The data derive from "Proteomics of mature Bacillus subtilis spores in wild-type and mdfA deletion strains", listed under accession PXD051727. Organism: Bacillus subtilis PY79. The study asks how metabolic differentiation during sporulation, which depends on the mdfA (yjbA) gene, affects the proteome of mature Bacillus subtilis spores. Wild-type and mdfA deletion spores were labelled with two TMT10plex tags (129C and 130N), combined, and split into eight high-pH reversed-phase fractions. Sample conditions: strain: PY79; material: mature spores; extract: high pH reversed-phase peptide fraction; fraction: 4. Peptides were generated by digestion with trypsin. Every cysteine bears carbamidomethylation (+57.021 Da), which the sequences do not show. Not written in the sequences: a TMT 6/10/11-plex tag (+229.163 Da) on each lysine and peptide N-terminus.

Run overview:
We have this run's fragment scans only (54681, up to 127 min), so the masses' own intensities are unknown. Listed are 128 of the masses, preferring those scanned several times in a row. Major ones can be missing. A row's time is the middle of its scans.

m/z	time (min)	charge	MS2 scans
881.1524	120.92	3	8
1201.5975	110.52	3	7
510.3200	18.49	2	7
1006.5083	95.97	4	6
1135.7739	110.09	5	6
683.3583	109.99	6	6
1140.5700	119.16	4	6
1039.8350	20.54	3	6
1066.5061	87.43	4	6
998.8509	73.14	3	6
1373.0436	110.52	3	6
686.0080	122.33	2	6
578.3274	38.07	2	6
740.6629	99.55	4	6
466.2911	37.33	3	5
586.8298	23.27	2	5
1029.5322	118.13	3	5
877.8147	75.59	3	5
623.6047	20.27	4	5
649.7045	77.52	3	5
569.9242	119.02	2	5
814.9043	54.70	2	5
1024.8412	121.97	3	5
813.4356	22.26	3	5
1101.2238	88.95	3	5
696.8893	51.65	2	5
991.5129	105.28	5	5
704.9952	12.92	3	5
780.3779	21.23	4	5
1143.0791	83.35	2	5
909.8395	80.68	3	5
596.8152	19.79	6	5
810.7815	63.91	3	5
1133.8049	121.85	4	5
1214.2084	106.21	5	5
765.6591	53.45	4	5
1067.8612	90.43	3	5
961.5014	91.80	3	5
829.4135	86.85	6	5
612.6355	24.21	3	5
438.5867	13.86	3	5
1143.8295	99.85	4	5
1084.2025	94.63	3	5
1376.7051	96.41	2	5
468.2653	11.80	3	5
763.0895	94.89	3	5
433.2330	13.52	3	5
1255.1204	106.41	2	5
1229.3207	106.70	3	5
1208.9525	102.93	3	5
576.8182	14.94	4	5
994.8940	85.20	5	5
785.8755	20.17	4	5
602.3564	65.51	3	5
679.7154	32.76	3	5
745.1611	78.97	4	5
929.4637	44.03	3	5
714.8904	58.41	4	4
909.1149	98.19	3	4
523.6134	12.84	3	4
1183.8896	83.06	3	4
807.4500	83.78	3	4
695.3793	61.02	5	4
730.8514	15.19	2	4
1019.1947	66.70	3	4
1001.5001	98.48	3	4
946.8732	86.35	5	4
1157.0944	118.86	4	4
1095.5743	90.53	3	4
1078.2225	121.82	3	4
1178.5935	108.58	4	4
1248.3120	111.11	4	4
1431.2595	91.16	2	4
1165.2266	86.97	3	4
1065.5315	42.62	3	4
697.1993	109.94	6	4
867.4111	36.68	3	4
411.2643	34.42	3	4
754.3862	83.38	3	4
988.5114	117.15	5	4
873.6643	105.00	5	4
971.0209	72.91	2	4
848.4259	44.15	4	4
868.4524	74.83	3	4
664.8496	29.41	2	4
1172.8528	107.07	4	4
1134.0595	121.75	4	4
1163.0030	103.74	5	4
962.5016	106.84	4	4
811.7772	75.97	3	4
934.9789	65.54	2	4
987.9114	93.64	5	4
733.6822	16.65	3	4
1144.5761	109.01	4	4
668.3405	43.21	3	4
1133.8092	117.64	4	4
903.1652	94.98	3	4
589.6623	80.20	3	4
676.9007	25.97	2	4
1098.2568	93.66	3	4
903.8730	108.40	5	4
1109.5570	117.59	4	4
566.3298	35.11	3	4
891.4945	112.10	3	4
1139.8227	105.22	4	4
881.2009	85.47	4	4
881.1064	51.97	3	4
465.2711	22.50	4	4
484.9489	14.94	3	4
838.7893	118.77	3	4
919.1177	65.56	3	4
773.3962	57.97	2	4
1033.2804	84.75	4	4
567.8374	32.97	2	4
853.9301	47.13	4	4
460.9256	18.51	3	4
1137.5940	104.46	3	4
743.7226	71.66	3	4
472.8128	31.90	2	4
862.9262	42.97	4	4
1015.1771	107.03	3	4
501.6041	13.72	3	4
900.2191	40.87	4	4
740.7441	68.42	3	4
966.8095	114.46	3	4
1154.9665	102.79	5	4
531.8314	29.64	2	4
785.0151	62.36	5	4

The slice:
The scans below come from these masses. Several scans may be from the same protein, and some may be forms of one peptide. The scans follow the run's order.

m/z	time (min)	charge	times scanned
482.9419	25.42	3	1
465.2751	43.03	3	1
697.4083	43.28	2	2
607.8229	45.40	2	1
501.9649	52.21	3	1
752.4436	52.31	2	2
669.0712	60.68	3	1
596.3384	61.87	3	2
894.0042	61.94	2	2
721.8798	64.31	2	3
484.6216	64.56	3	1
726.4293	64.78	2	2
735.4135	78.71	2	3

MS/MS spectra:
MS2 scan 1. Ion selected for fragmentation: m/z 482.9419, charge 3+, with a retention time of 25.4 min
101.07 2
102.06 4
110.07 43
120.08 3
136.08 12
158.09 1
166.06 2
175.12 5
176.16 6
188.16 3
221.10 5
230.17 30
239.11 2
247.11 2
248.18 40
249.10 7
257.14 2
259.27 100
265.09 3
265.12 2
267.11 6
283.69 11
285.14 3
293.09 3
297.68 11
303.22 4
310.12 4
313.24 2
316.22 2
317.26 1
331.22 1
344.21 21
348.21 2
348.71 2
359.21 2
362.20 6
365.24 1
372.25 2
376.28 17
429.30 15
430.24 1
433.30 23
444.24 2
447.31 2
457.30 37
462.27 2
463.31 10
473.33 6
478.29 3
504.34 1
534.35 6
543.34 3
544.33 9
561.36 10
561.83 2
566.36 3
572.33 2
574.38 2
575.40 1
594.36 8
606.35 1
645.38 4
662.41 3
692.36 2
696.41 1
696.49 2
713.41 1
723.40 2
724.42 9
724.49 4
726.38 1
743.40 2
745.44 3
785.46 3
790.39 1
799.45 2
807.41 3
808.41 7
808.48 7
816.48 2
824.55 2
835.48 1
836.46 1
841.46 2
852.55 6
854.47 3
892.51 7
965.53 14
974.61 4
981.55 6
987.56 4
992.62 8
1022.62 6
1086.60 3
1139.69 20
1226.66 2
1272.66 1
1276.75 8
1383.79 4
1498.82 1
Rank 1: NIHEYQGK
Confidence in the match: very strong, 99%
Close rivals: n/a
Ion assignments: 101.07 is Imm-Q | 102.06 is Imm-E | 110.07 is Imm-H | 136.08 is Imm-Y | 230.17 is tag ion | 297.68 is b3^2+ | 316.22 is a1 | 344.21 is b1 | 362.20 is b4^2+ | 376.28 is y1 | 429.30 is a2 | 433.30 is y2 | 457.30 is b2 | 543.34 is y3-H2O | 544.33 is y3-NH3 | 561.36 is y3 | 566.36 is a3 | 594.36 is b3 | 723.40 is b4 | 724.42 is y4

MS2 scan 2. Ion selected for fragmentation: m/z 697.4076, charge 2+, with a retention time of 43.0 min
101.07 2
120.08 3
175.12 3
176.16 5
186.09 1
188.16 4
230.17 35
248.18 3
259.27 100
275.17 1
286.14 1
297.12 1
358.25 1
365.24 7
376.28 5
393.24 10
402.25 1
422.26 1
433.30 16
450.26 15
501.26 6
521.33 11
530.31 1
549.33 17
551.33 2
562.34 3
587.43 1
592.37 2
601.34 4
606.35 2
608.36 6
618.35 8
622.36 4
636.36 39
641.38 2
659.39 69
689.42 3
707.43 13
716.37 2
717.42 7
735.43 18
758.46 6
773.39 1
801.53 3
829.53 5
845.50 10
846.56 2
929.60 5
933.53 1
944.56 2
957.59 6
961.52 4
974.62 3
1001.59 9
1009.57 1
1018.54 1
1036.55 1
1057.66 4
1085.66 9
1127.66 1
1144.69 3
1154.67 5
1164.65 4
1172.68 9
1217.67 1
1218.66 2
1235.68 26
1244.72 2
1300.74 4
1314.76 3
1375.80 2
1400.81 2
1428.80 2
Rank 1: YGVSVPEGK
Confidence in the match: very strong, 99%
Close rivals: n/a
Ion assignments: 230.17 is tag ion | 365.24 is a1 | 376.28 is y1 | 393.24 is b1 | 422.26 is a2 | 433.30 is y2 | 450.26 is b2 | 521.33 is a3 | 549.33 is b3 | 562.34 is y3 | 608.36 is a4 | 618.35 is b4-H2O | 636.36 is b4 | 641.38 is y4-H2O | 659.39 is y4 | 707.43 is a5 | 717.42 is b5-H2O | 735.43 is b5 | 758.46 is y5 | 845.50 is y6 | 933.53 is a7 | 944.56 is y7 | 961.52 is b7 | 1001.59 is y8 | 1018.54 is b8

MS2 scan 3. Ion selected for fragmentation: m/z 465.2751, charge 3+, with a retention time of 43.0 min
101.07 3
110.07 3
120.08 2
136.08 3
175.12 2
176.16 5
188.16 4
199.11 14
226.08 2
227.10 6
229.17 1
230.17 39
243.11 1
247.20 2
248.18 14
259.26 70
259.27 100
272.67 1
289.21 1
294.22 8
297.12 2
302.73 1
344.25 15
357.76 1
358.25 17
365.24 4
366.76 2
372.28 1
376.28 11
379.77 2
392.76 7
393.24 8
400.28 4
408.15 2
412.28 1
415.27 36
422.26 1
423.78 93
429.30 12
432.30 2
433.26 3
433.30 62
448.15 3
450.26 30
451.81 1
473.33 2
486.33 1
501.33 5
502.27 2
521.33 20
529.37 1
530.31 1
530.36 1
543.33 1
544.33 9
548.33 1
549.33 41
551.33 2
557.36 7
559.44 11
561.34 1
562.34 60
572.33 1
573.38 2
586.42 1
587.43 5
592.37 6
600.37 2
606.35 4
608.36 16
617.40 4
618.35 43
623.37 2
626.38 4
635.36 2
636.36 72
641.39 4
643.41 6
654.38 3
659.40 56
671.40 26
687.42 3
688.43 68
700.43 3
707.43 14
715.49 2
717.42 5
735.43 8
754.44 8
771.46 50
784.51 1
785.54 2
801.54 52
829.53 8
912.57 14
Same neutral mass as scan 2, in a different charge state and at about the same time. Recurring here: scan 2's b2, b3, b4, b5, y1, y2, y3 and y4.
Rank 1: YGVSVPEGK
Confidence in the match: very strong, 99%
Close rivals: n/a
Ion assignments: 136.08 is Imm-Y | 230.17 is tag ion | 272.67 is y3-H2O^2+ | 365.24 is a1 | 376.28 is y1 | 393.24 is b1 | 422.26 is a2 | 433.30 is y2 | 450.26 is b2 | 521.33 is a3 | 544.33 is y3-H2O | 549.33 is b3 | 562.34 is y3 | 608.36 is a4 | 618.35 is b4-H2O | 636.36 is b4 | 641.39 is y4-H2O | 659.40 is y4 | 707.43 is a5 | 717.42 is b5-H2O | 735.43 is b5

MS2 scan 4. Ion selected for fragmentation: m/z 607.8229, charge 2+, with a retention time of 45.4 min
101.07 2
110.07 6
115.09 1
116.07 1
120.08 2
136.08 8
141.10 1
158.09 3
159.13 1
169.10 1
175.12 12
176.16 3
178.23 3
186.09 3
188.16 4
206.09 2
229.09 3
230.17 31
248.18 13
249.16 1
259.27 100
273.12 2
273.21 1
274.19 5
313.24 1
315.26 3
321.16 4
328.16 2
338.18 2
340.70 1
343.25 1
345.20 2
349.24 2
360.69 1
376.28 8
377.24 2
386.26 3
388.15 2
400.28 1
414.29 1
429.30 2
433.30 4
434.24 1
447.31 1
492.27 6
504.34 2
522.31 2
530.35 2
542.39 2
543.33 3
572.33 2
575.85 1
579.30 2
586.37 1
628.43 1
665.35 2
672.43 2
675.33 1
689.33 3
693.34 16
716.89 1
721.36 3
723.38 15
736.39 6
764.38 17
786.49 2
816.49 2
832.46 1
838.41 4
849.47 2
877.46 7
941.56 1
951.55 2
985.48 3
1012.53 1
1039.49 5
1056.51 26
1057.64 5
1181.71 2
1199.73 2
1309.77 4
Rank 1: FDSNALYR
Confidence in the match: very strong, 99%
Close rivals: n/a
Ion assignments: 120.08 is Imm-F | 136.08 is Imm-Y | 158.09 is y1-NH3 | 175.12 is y1 | 230.17 is tag ion | 273.12 is int. SNA | 321.16 is y2-NH3 | 338.18 is y2 | 349.24 is a1 | 377.24 is b1 | 388.15 is int. DSNA | 434.24 is y3-NH3 | 492.27 is b2 | 522.31 is y4 | 579.30 is b3 | 665.35 is a4 | 675.33 is b4-H2O | 693.34 is b4 | 723.38 is y6 | 736.39 is a5 | 764.38 is b5 | 838.41 is y7 | 849.47 is a6 | 877.46 is b6

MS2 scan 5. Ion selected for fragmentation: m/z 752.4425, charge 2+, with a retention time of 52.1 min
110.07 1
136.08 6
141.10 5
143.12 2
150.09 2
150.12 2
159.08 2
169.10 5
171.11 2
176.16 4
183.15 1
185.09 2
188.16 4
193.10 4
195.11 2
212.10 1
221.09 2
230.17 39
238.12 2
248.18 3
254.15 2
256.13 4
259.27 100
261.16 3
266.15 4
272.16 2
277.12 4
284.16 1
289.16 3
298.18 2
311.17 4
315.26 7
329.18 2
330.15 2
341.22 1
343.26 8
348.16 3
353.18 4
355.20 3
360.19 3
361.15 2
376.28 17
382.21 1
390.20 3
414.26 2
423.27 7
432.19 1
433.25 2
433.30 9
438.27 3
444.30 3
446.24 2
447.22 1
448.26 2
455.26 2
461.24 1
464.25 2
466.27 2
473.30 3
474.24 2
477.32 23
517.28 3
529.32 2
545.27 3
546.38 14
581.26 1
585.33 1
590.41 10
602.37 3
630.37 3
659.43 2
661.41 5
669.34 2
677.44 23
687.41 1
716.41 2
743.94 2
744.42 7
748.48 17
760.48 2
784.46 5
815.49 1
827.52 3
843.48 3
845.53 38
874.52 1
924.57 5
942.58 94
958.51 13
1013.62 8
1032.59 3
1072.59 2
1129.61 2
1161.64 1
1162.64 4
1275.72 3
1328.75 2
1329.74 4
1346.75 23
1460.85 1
Rank 1: LEGTNVDLGK
Confidence in the match: very strong, 99%
Close rivals: n/a
Ion assignments: 230.17 is tag ion | 315.26 is a1 | 343.26 is b1 | 376.28 is y1 | 433.30 is y2 | 444.30 is a2 | 529.32 is b3 | 546.38 is y3 | 602.37 is a4 | 630.37 is b4 | 661.41 is y4 | 716.41 is a5 | 744.42 is b5 | 760.48 is y5 | 815.49 is a6 | 843.48 is b6 | 874.52 is y6 | 958.51 is b7 | 1032.59 is y8 | 1161.64 is y9

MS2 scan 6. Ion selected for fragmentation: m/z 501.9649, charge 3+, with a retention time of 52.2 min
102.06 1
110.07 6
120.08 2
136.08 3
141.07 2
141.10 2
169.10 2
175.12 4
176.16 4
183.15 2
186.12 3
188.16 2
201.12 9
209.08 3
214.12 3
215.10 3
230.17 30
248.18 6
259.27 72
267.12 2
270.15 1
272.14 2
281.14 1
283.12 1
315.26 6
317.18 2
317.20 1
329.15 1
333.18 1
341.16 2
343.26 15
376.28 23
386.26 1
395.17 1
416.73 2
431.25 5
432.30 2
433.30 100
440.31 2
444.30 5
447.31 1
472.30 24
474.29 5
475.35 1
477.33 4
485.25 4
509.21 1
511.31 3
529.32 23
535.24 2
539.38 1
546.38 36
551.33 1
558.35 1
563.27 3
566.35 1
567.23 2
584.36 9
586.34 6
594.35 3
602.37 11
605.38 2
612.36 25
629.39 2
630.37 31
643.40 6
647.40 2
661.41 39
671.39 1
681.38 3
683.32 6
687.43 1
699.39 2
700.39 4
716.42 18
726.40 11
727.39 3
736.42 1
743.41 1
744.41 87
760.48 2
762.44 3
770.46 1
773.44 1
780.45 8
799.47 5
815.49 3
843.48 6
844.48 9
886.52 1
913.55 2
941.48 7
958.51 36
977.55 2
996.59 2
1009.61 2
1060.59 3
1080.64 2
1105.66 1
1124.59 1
The same neutral mass as scan 5, at another charge and at about the same time. Shared peaks include that scan's b5, b6, b7, y1, y2, y3, y4 and y5.
Rank 1: LEGTNVDLGK
Confidence in the match: very strong, 99%
Close rivals: n/a
Ion assignments: 102.06 is Imm-E | 186.12 is int. NV-CO | 214.12 is int. NV | 215.10 is int. VD | 230.17 is tag ion | 315.26 is a1 | 329.15 is int. NVD | 343.26 is b1 | 376.28 is y1 | 433.30 is y2 | 444.30 is a2 | 472.30 is b2 | 511.31 is b3-H2O | 529.32 is b3 | 546.38 is y3 | 602.37 is a4 | 612.36 is b4-H2O | 630.37 is b4 | 643.40 is y4-H2O | 661.41 is y4 | 716.42 is a5 | 726.40 is b5-H2O | 744.41 is b5 | 760.48 is y5 | 815.49 is a6 | 843.48 is b6 | 941.48 is b7-NH3 | 958.51 is b7

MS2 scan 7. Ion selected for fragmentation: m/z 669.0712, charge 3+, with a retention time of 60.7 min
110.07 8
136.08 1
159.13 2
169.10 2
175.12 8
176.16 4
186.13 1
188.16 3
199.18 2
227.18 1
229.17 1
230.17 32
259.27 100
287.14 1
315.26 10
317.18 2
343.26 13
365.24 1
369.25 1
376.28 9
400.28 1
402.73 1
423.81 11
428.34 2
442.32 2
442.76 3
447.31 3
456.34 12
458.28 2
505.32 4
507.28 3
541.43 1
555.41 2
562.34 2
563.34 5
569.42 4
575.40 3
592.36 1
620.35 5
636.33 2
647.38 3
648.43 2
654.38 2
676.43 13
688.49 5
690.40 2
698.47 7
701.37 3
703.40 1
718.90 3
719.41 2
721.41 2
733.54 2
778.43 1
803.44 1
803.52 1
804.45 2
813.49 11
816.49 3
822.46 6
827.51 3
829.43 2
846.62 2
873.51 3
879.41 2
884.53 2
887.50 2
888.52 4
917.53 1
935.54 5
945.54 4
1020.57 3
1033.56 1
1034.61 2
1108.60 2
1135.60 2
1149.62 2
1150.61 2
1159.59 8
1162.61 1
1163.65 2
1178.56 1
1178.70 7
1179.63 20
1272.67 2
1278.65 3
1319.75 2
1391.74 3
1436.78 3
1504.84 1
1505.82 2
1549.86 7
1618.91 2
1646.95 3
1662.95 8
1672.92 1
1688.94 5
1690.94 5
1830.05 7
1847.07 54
Rank 1: LLIEEGCDIKK
Confidence in the match: very strong, 99%
Close rivals: n/a
Ion assignments: 230.17 is tag ion | 315.26 is a1 | 343.26 is b1 | 376.28 is y1 | 423.81 is y3^2+ | 428.34 is a2 | 456.34 is b2 | 541.43 is a3 | 569.42 is b3 | 654.38 is y7^2+ | 698.47 is b4 | 718.90 is y8^2+ | 733.54 is y2 | 827.51 is b5 | 846.62 is y3 | 884.53 is b6 | 1159.59 is b8 | 1178.70 is y6 | 1272.67 is b9 | 1436.78 is y8 | 1549.86 is y9 | 1662.95 is y10

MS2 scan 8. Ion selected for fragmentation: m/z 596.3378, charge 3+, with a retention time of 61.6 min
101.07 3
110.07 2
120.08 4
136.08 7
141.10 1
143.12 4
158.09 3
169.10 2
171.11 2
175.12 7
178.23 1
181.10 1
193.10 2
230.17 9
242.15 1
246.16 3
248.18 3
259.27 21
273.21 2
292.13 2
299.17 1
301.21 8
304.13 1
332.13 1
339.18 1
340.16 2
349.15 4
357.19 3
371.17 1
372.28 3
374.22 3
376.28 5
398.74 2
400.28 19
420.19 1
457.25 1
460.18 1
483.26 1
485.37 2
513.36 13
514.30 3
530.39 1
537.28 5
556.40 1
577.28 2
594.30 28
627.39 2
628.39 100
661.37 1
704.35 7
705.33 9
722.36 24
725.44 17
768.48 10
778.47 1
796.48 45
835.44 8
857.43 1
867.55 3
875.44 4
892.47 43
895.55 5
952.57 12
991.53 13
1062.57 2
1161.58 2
Rank 1: AVIDPAVGLQGYQAR
Confidence in the match: very strong, 99%
Close rivals: n/a
Ion assignments: 101.07 is Imm-Q | 136.08 is Imm-Y | 141.10 is int. PA-CO | 143.12 is int. AV-CO | 158.09 is y1-NH3 | 169.10 is int. PA | 171.11 is int. AV | 175.12 is y1 | 230.17 is tag ion | 242.15 is int. LQ | 246.16 is y2 | 273.21 is a1 | 292.13 is int. YQ | 299.17 is int. GLQ | 301.21 is b1 | 349.15 is int. QGY | 357.19 is y3-NH3 | 372.28 is a2 | 374.22 is y3 | 400.28 is b2 | 420.19 is int. GYQA | 485.37 is a3 | 513.36 is b3 | 537.28 is y4 | 577.28 is y5-NH3 | 594.30 is y5 | 628.39 is b4 | 705.33 is y6-NH3 | 722.36 is y6 | 725.44 is b5 | 768.48 is a6 | 778.47 is b6-H2O | 796.48 is b6 | 835.44 is y7 | 867.55 is a7 | 875.44 is y8-NH3 | 892.47 is y8 | 895.55 is b7 | 952.57 is b8 | 991.53 is y9 | 1062.57 is y10

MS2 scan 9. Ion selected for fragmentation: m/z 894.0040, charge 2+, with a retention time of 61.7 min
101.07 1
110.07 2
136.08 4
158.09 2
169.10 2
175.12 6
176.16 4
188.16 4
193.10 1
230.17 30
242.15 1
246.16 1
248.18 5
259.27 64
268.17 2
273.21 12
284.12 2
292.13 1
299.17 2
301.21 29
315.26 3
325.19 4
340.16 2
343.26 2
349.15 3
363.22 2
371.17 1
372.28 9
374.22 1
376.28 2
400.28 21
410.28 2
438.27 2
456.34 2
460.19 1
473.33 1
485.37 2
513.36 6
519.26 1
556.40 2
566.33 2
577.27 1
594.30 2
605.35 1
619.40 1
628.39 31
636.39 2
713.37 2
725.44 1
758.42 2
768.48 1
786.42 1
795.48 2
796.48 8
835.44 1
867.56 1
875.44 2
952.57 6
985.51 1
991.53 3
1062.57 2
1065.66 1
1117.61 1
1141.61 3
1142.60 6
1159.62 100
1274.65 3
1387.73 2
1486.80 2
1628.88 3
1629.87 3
The same neutral mass as scan 8, at another charge and at about the same time. Recurring here: that scan's b8, y1, y2, y3, y5, y7, y9 and y10.
Rank 1: AVIDPAVGLQGYQAR
Confidence in the match: very strong, 99%
Close rivals: n/a
Ion assignments: 101.07 is Imm-Q | 136.08 is Imm-Y | 158.09 is y1-NH3 | 169.10 is int. PA | 175.12 is y1 | 230.17 is tag ion | 242.15 is int. LQ | 246.16 is y2 | 268.17 is int. PAV | 273.21 is a1 | 284.12 is int. DPA | 292.13 is int. YQ | 299.17 is int. GLQ | 301.21 is b1 | 325.19 is int. PAVG | 349.15 is int. QGY | 372.28 is a2 | 374.22 is y3 | 400.28 is b2 | 438.27 is int. PAVGL | 485.37 is a3 | 513.36 is b3 | 566.33 is int. PAVGLQ | 577.27 is y5-NH3 | 594.30 is y5 | 628.39 is b4 | 725.44 is b5 | 768.48 is a6 | 796.48 is b6 | 835.44 is y7 | 875.44 is y8-NH3 | 952.57 is b8 | 991.53 is y9 | 1062.57 is y10 | 1065.66 is b9 | 1142.60 is y11-NH3 | 1159.62 is y11 | 1274.65 is y12 | 1387.73 is y13 | 1486.80 is y14

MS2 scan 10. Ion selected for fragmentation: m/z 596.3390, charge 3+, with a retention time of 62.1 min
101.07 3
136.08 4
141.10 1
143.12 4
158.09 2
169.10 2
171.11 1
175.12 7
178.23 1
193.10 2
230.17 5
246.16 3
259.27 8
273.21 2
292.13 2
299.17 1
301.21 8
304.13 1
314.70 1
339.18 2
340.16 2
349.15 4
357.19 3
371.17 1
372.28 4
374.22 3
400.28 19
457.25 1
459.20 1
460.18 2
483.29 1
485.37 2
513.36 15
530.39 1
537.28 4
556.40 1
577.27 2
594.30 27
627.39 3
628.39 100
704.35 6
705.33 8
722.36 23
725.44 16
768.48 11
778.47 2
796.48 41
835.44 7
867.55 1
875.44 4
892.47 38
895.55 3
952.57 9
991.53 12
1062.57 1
Same neutral mass as scan 9, in a different charge state and at about the same time. Shared peaks include scan 9's b8, y1, y2, y3, y5, y7, y9 and y10.
Rank 1: AVIDPAVGLQGYQAR
Confidence in the match: very strong, 99%
Close rivals: n/a
Ion assignments: 101.07 is Imm-Q | 136.08 is Imm-Y | 141.10 is int. PA-CO | 143.12 is int. AV-CO | 158.09 is y1-NH3 | 169.10 is int. PA | 171.11 is int. AV | 175.12 is y1 | 230.17 is tag ion | 246.16 is y2 | 273.21 is a1 | 292.13 is int. YQ | 299.17 is int. GLQ | 301.21 is b1 | 349.15 is int. QGY | 357.19 is y3-NH3 | 372.28 is a2 | 374.22 is y3 | 400.28 is b2 | 485.37 is a3 | 513.36 is b3 | 537.28 is y4 | 577.27 is y5-NH3 | 594.30 is y5 | 628.39 is b4 | 705.33 is y6-NH3 | 722.36 is y6 | 725.44 is b5 | 768.48 is a6 | 778.47 is b6-H2O | 796.48 is b6 | 835.44 is y7 | 867.55 is a7 | 875.44 is y8-NH3 | 892.47 is y8 | 895.55 is b7 | 952.57 is b8 | 991.53 is y9 | 1062.57 is y10

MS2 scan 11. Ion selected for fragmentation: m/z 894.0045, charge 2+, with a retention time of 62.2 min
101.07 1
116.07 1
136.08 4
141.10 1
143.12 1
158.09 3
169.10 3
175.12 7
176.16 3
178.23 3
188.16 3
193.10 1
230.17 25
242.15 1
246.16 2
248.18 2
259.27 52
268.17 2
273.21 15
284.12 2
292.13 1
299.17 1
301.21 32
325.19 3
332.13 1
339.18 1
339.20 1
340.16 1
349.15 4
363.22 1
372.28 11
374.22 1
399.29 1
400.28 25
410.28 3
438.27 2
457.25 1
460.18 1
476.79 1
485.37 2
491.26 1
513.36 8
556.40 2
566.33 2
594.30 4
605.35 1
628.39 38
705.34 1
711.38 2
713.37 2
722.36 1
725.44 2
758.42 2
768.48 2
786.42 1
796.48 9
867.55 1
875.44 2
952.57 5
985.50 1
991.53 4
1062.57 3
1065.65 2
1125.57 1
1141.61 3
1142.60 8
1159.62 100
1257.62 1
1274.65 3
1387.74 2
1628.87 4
The same neutral mass as scan 10, at another charge and at about the same time. Shared peaks include that scan's b8, y1, y2, y3, y5, y6, y9 and y10.
Rank 1: AVIDPAVGLQGYQAR
Confidence in the match: very strong, 99%
Close rivals: n/a
Ion assignments: 101.07 is Imm-Q | 136.08 is Imm-Y | 141.10 is int. PA-CO | 158.09 is y1-NH3 | 169.10 is int. PA | 175.12 is y1 | 230.17 is tag ion | 242.15 is int. LQ | 246.16 is y2 | 268.17 is int. PAV | 273.21 is a1 | 284.12 is int. DPA | 292.13 is int. YQ | 299.17 is int. GLQ | 301.21 is b1 | 325.19 is int. PAVG | 349.15 is int. QGY | 372.28 is a2 | 374.22 is y3 | 400.28 is b2 | 438.27 is int. PAVGL | 485.37 is a3 | 513.36 is b3 | 566.33 is int. PAVGLQ | 594.30 is y5 | 628.39 is b4 | 705.34 is y6-NH3 | 722.36 is y6 | 725.44 is b5 | 768.48 is a6 | 796.48 is b6 | 875.44 is y8-NH3 | 952.57 is b8 | 991.53 is y9 | 1062.57 is y10 | 1065.65 is b9 | 1142.60 is y11-NH3 | 1159.62 is y11 | 1257.62 is y12-NH3 | 1274.65 is y12 | 1387.74 is y13

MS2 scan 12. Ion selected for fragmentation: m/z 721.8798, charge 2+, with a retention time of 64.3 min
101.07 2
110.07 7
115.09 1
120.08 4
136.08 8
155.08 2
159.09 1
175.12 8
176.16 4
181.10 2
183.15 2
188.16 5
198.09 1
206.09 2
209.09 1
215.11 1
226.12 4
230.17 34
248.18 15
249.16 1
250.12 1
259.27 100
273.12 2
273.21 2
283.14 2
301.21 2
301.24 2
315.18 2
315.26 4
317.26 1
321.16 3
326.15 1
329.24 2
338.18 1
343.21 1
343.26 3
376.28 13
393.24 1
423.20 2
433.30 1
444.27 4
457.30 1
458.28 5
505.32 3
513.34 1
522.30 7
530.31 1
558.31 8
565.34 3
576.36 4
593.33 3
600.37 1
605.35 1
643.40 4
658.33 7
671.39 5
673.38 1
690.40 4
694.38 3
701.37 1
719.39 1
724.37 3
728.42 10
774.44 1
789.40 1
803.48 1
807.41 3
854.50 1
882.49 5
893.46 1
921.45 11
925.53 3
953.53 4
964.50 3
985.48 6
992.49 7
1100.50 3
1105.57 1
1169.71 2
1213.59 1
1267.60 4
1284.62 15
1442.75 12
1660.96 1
Against scan 4, the neutral mass is about 228.11 Da heavier. Recurring here: that scan's y1, y2 and y4. Shifted by that mass: scan 4's b1 to 605.35 (b3 here), b3 to 807.41 (b5 here), b4 to 921.45 (b6 here), b5 to 992.49 (b7 here), b6 to 1105.57 (b8 here).
Rank 1: LN(deam)FDSNALYR
Confidence in the match: very strong, 98%
Close rivals: n/a
Ion assignments: 120.08 is Imm-F | 136.08 is Imm-Y | 175.12 is y1 | 230.17 is tag ion | 315.26 is a1 | 321.16 is y2-NH3 | 338.18 is y2 | 343.26 is b1 | 458.28 is b2 | 522.30 is y4 | 605.35 is b3 | 789.40 is b5-H2O | 807.41 is b5 | 893.46 is a6 | 921.45 is b6 | 964.50 is a7 | 985.48 is y8 | 992.49 is b7 | 1100.50 is y9 | 1105.57 is b8 | 1442.75 is prec

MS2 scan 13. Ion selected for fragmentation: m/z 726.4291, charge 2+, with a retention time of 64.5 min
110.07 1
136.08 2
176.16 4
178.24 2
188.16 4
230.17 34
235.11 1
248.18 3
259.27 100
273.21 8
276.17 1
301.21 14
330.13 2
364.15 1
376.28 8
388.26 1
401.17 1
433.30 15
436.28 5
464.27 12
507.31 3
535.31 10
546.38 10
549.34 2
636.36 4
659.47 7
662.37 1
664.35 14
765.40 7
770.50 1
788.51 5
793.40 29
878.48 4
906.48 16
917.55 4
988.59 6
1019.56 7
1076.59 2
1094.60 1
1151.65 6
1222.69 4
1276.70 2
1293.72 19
Rank 1: AYAEELLGK
Confidence in the match: very strong, 99%
Close rivals: n/a
Ion assignments: 136.08 is Imm-Y | 230.17 is tag ion | 235.11 is int. YA | 273.21 is a1 | 301.21 is b1 | 330.13 is int. AEE | 364.15 is int. YAE | 376.28 is y1 | 433.30 is y2 | 436.28 is a2 | 464.27 is b2 | 507.31 is a3 | 535.31 is b3 | 546.38 is y3 | 636.36 is a4 | 659.47 is y4 | 664.35 is b4 | 765.40 is a5 | 770.50 is y5-H2O | 788.51 is y5 | 793.40 is b5 | 878.48 is a6 | 906.48 is b6 | 917.55 is y6 | 988.59 is y7 | 1019.56 is b7 | 1076.59 is b8 | 1151.65 is y8

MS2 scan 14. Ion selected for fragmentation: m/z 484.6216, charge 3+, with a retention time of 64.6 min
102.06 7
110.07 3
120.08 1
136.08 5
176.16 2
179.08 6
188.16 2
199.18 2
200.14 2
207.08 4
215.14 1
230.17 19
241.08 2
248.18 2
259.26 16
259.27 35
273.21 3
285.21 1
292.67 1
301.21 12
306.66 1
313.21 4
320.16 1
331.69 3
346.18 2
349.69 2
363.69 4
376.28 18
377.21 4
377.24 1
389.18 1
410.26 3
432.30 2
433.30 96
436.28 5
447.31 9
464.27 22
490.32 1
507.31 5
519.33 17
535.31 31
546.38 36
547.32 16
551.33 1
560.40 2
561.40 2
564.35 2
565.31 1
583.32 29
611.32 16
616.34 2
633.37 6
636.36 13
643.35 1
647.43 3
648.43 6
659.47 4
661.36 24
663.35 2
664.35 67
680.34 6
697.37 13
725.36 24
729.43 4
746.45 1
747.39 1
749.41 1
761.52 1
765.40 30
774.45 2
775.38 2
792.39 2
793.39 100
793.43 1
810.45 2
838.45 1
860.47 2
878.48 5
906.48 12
The same neutral mass as scan 13, in a different charge state and at about the same time. Recurring here: scan 13's b3, b4, b5, b6, y1, y2, y3 and y4.
Rank 1: AYAEELLGK
Confidence in the match: very strong, 99%
Close rivals: n/a
Ion assignments: 102.06 is Imm-E | 136.08 is Imm-Y | 230.17 is tag ion | 273.21 is a1 | 301.21 is b1 | 376.28 is y1 | 433.30 is y2 | 436.28 is a2 | 464.27 is b2 | 507.31 is a3 | 535.31 is b3 | 546.38 is y3 | 636.36 is a4 | 659.47 is y4 | 664.35 is b4 | 765.40 is a5 | 775.38 is b5-H2O | 793.39 is b5 | 878.48 is a6 | 906.48 is b6

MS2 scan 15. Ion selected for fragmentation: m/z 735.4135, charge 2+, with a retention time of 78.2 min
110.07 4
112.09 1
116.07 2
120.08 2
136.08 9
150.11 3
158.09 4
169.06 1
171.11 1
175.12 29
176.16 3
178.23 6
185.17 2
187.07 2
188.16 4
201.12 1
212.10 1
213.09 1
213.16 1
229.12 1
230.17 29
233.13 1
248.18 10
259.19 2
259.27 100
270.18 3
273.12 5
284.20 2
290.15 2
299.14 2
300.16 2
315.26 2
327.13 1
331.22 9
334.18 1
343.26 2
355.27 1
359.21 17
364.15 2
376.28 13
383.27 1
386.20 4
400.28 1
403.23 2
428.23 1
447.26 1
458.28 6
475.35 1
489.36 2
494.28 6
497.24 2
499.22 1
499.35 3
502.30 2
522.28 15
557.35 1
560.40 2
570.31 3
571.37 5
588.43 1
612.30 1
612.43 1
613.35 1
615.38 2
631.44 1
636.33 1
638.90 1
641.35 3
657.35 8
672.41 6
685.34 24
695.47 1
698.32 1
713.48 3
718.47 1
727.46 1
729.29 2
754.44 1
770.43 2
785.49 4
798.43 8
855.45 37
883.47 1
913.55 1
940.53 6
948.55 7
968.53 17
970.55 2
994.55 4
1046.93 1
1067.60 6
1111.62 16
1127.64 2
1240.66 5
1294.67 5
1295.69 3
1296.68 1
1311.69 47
Rank 1: EYYIGLVLDR
Confidence in the match: very strong, 99%
Close rivals: n/a
Ion assignments: 112.09 is Imm-R-NH3 | 136.08 is Imm-Y | 158.09 is y1-NH3 | 171.11 is int. IG | 175.12 is y1 | 185.17 is int. LV-CO | 201.12 is int. LD-CO | 213.16 is int. LV | 229.12 is int. LD | 230.17 is tag ion | 270.18 is int. GLV | 273.12 is y2-NH3 | 284.20 is int. IGL | 290.15 is y2 | 299.14 is int. YY-CO | 327.13 is int. YY | 331.22 is a1 | 334.18 is int. YIG | 359.21 is b1 | 383.27 is int. IGLV | 386.20 is y3-NH3 | 403.23 is y3 | 447.26 is int. YIGL | 494.28 is a2 | 497.24 is int. YYIG | 502.30 is y4 | 522.28 is b2 | 615.38 is y5 | 657.35 is a3 | 672.41 is y6 | 685.34 is b3 | 770.43 is a4 | 785.49 is y7 | 798.43 is b4 | 855.45 is b5 | 948.55 is y8 | 968.53 is b6 | 1067.60 is b7 | 1111.62 is y9
Looks chimeric with: LDIYPYYGSDASAAIK, 3+, precursor 735.73. Ions: 376.28 is y1 | 458.28 is b2 | 489.36 is y2 | 560.40 is y3 | 571.37 is b3 | 631.44 is y4 | 718.47 is y5 | 994.55 is b6

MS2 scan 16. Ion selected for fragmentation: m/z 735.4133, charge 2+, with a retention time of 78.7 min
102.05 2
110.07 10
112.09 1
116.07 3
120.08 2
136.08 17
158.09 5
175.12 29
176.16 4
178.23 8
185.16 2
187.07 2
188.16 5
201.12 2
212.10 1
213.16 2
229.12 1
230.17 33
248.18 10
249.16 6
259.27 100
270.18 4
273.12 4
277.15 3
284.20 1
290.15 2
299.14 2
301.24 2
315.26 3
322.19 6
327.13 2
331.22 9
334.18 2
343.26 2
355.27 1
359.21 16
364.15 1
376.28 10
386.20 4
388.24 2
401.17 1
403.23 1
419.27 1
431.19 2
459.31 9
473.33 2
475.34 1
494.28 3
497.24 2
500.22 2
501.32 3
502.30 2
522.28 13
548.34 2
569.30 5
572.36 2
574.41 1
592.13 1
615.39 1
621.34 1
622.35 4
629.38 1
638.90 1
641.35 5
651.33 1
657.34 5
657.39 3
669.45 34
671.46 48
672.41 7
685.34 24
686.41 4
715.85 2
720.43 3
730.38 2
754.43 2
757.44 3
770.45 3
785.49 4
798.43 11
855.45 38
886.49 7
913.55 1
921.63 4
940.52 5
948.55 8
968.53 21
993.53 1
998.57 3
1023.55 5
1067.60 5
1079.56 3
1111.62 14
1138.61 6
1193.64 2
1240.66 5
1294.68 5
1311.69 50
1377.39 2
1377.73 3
Same precursor as scan 15. Recurring here: that scan's y2, y3, y4, y5, y6, y7, y8 and y9.
Rank 1: EYYIGLVLDR
Confidence in the match: very strong, 99%
Close rivals: n/a
Ion assignments: 102.05 is Imm-E | 112.09 is Imm-R-NH3 | 136.08 is Imm-Y | 158.09 is y1-NH3 | 175.12 is y1 | 230.17 is tag ion | 270.18 is int. GLV | 273.12 is y2-NH3 | 284.20 is int. IGL | 290.15 is y2 | 331.22 is a1 | 334.18 is int. YIG | 359.21 is b1 | 386.20 is y3-NH3 | 403.23 is y3 | 494.28 is a2 | 497.24 is int. YYIG | 502.30 is y4 | 522.28 is b2 | 615.39 is y5 | 657.34 is a3 | 672.41 is y6 | 685.34 is b3 | 785.49 is y7 | 798.43 is b4 | 855.45 is b5 | 948.55 is y8 | 968.53 is b6 | 1067.60 is b7 | 1111.62 is y9

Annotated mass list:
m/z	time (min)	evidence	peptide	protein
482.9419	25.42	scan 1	NIHEYQGK	sucC
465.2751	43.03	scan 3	YGVSVPEGK	sucC
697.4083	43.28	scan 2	YGVSVPEGK	sucC
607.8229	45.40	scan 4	FDSNALYR	sucC
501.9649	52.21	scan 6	LEGTNVDLGK	sucC
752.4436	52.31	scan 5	LEGTNVDLGK	sucC
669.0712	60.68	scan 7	LLIEEGCDIKK	sucC
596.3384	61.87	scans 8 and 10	AVIDPAVGLQGYQAR	sucC
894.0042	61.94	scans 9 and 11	AVIDPAVGLQGYQAR	sucC
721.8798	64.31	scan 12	LN(deam)FDSNALYR	sucC
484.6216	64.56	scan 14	AYAEELLGK	sucC
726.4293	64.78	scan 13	AYAEELLGK	sucC
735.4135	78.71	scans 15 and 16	EYYIGLVLDR	sucC

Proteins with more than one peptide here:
- Scans 1, 2, 3, 4, 5, 6, 7, 8, 9, 10, 11, 12, 13, 14, 15 and 16: 9 peptides of Succinate--CoA ligase [ADP-forming] subunit beta (sucC, P80886). These scans cover residues 2-9, 15-23, 71-79, 96-116, 147-161, 216-225 and 349-358 of its 385 residues.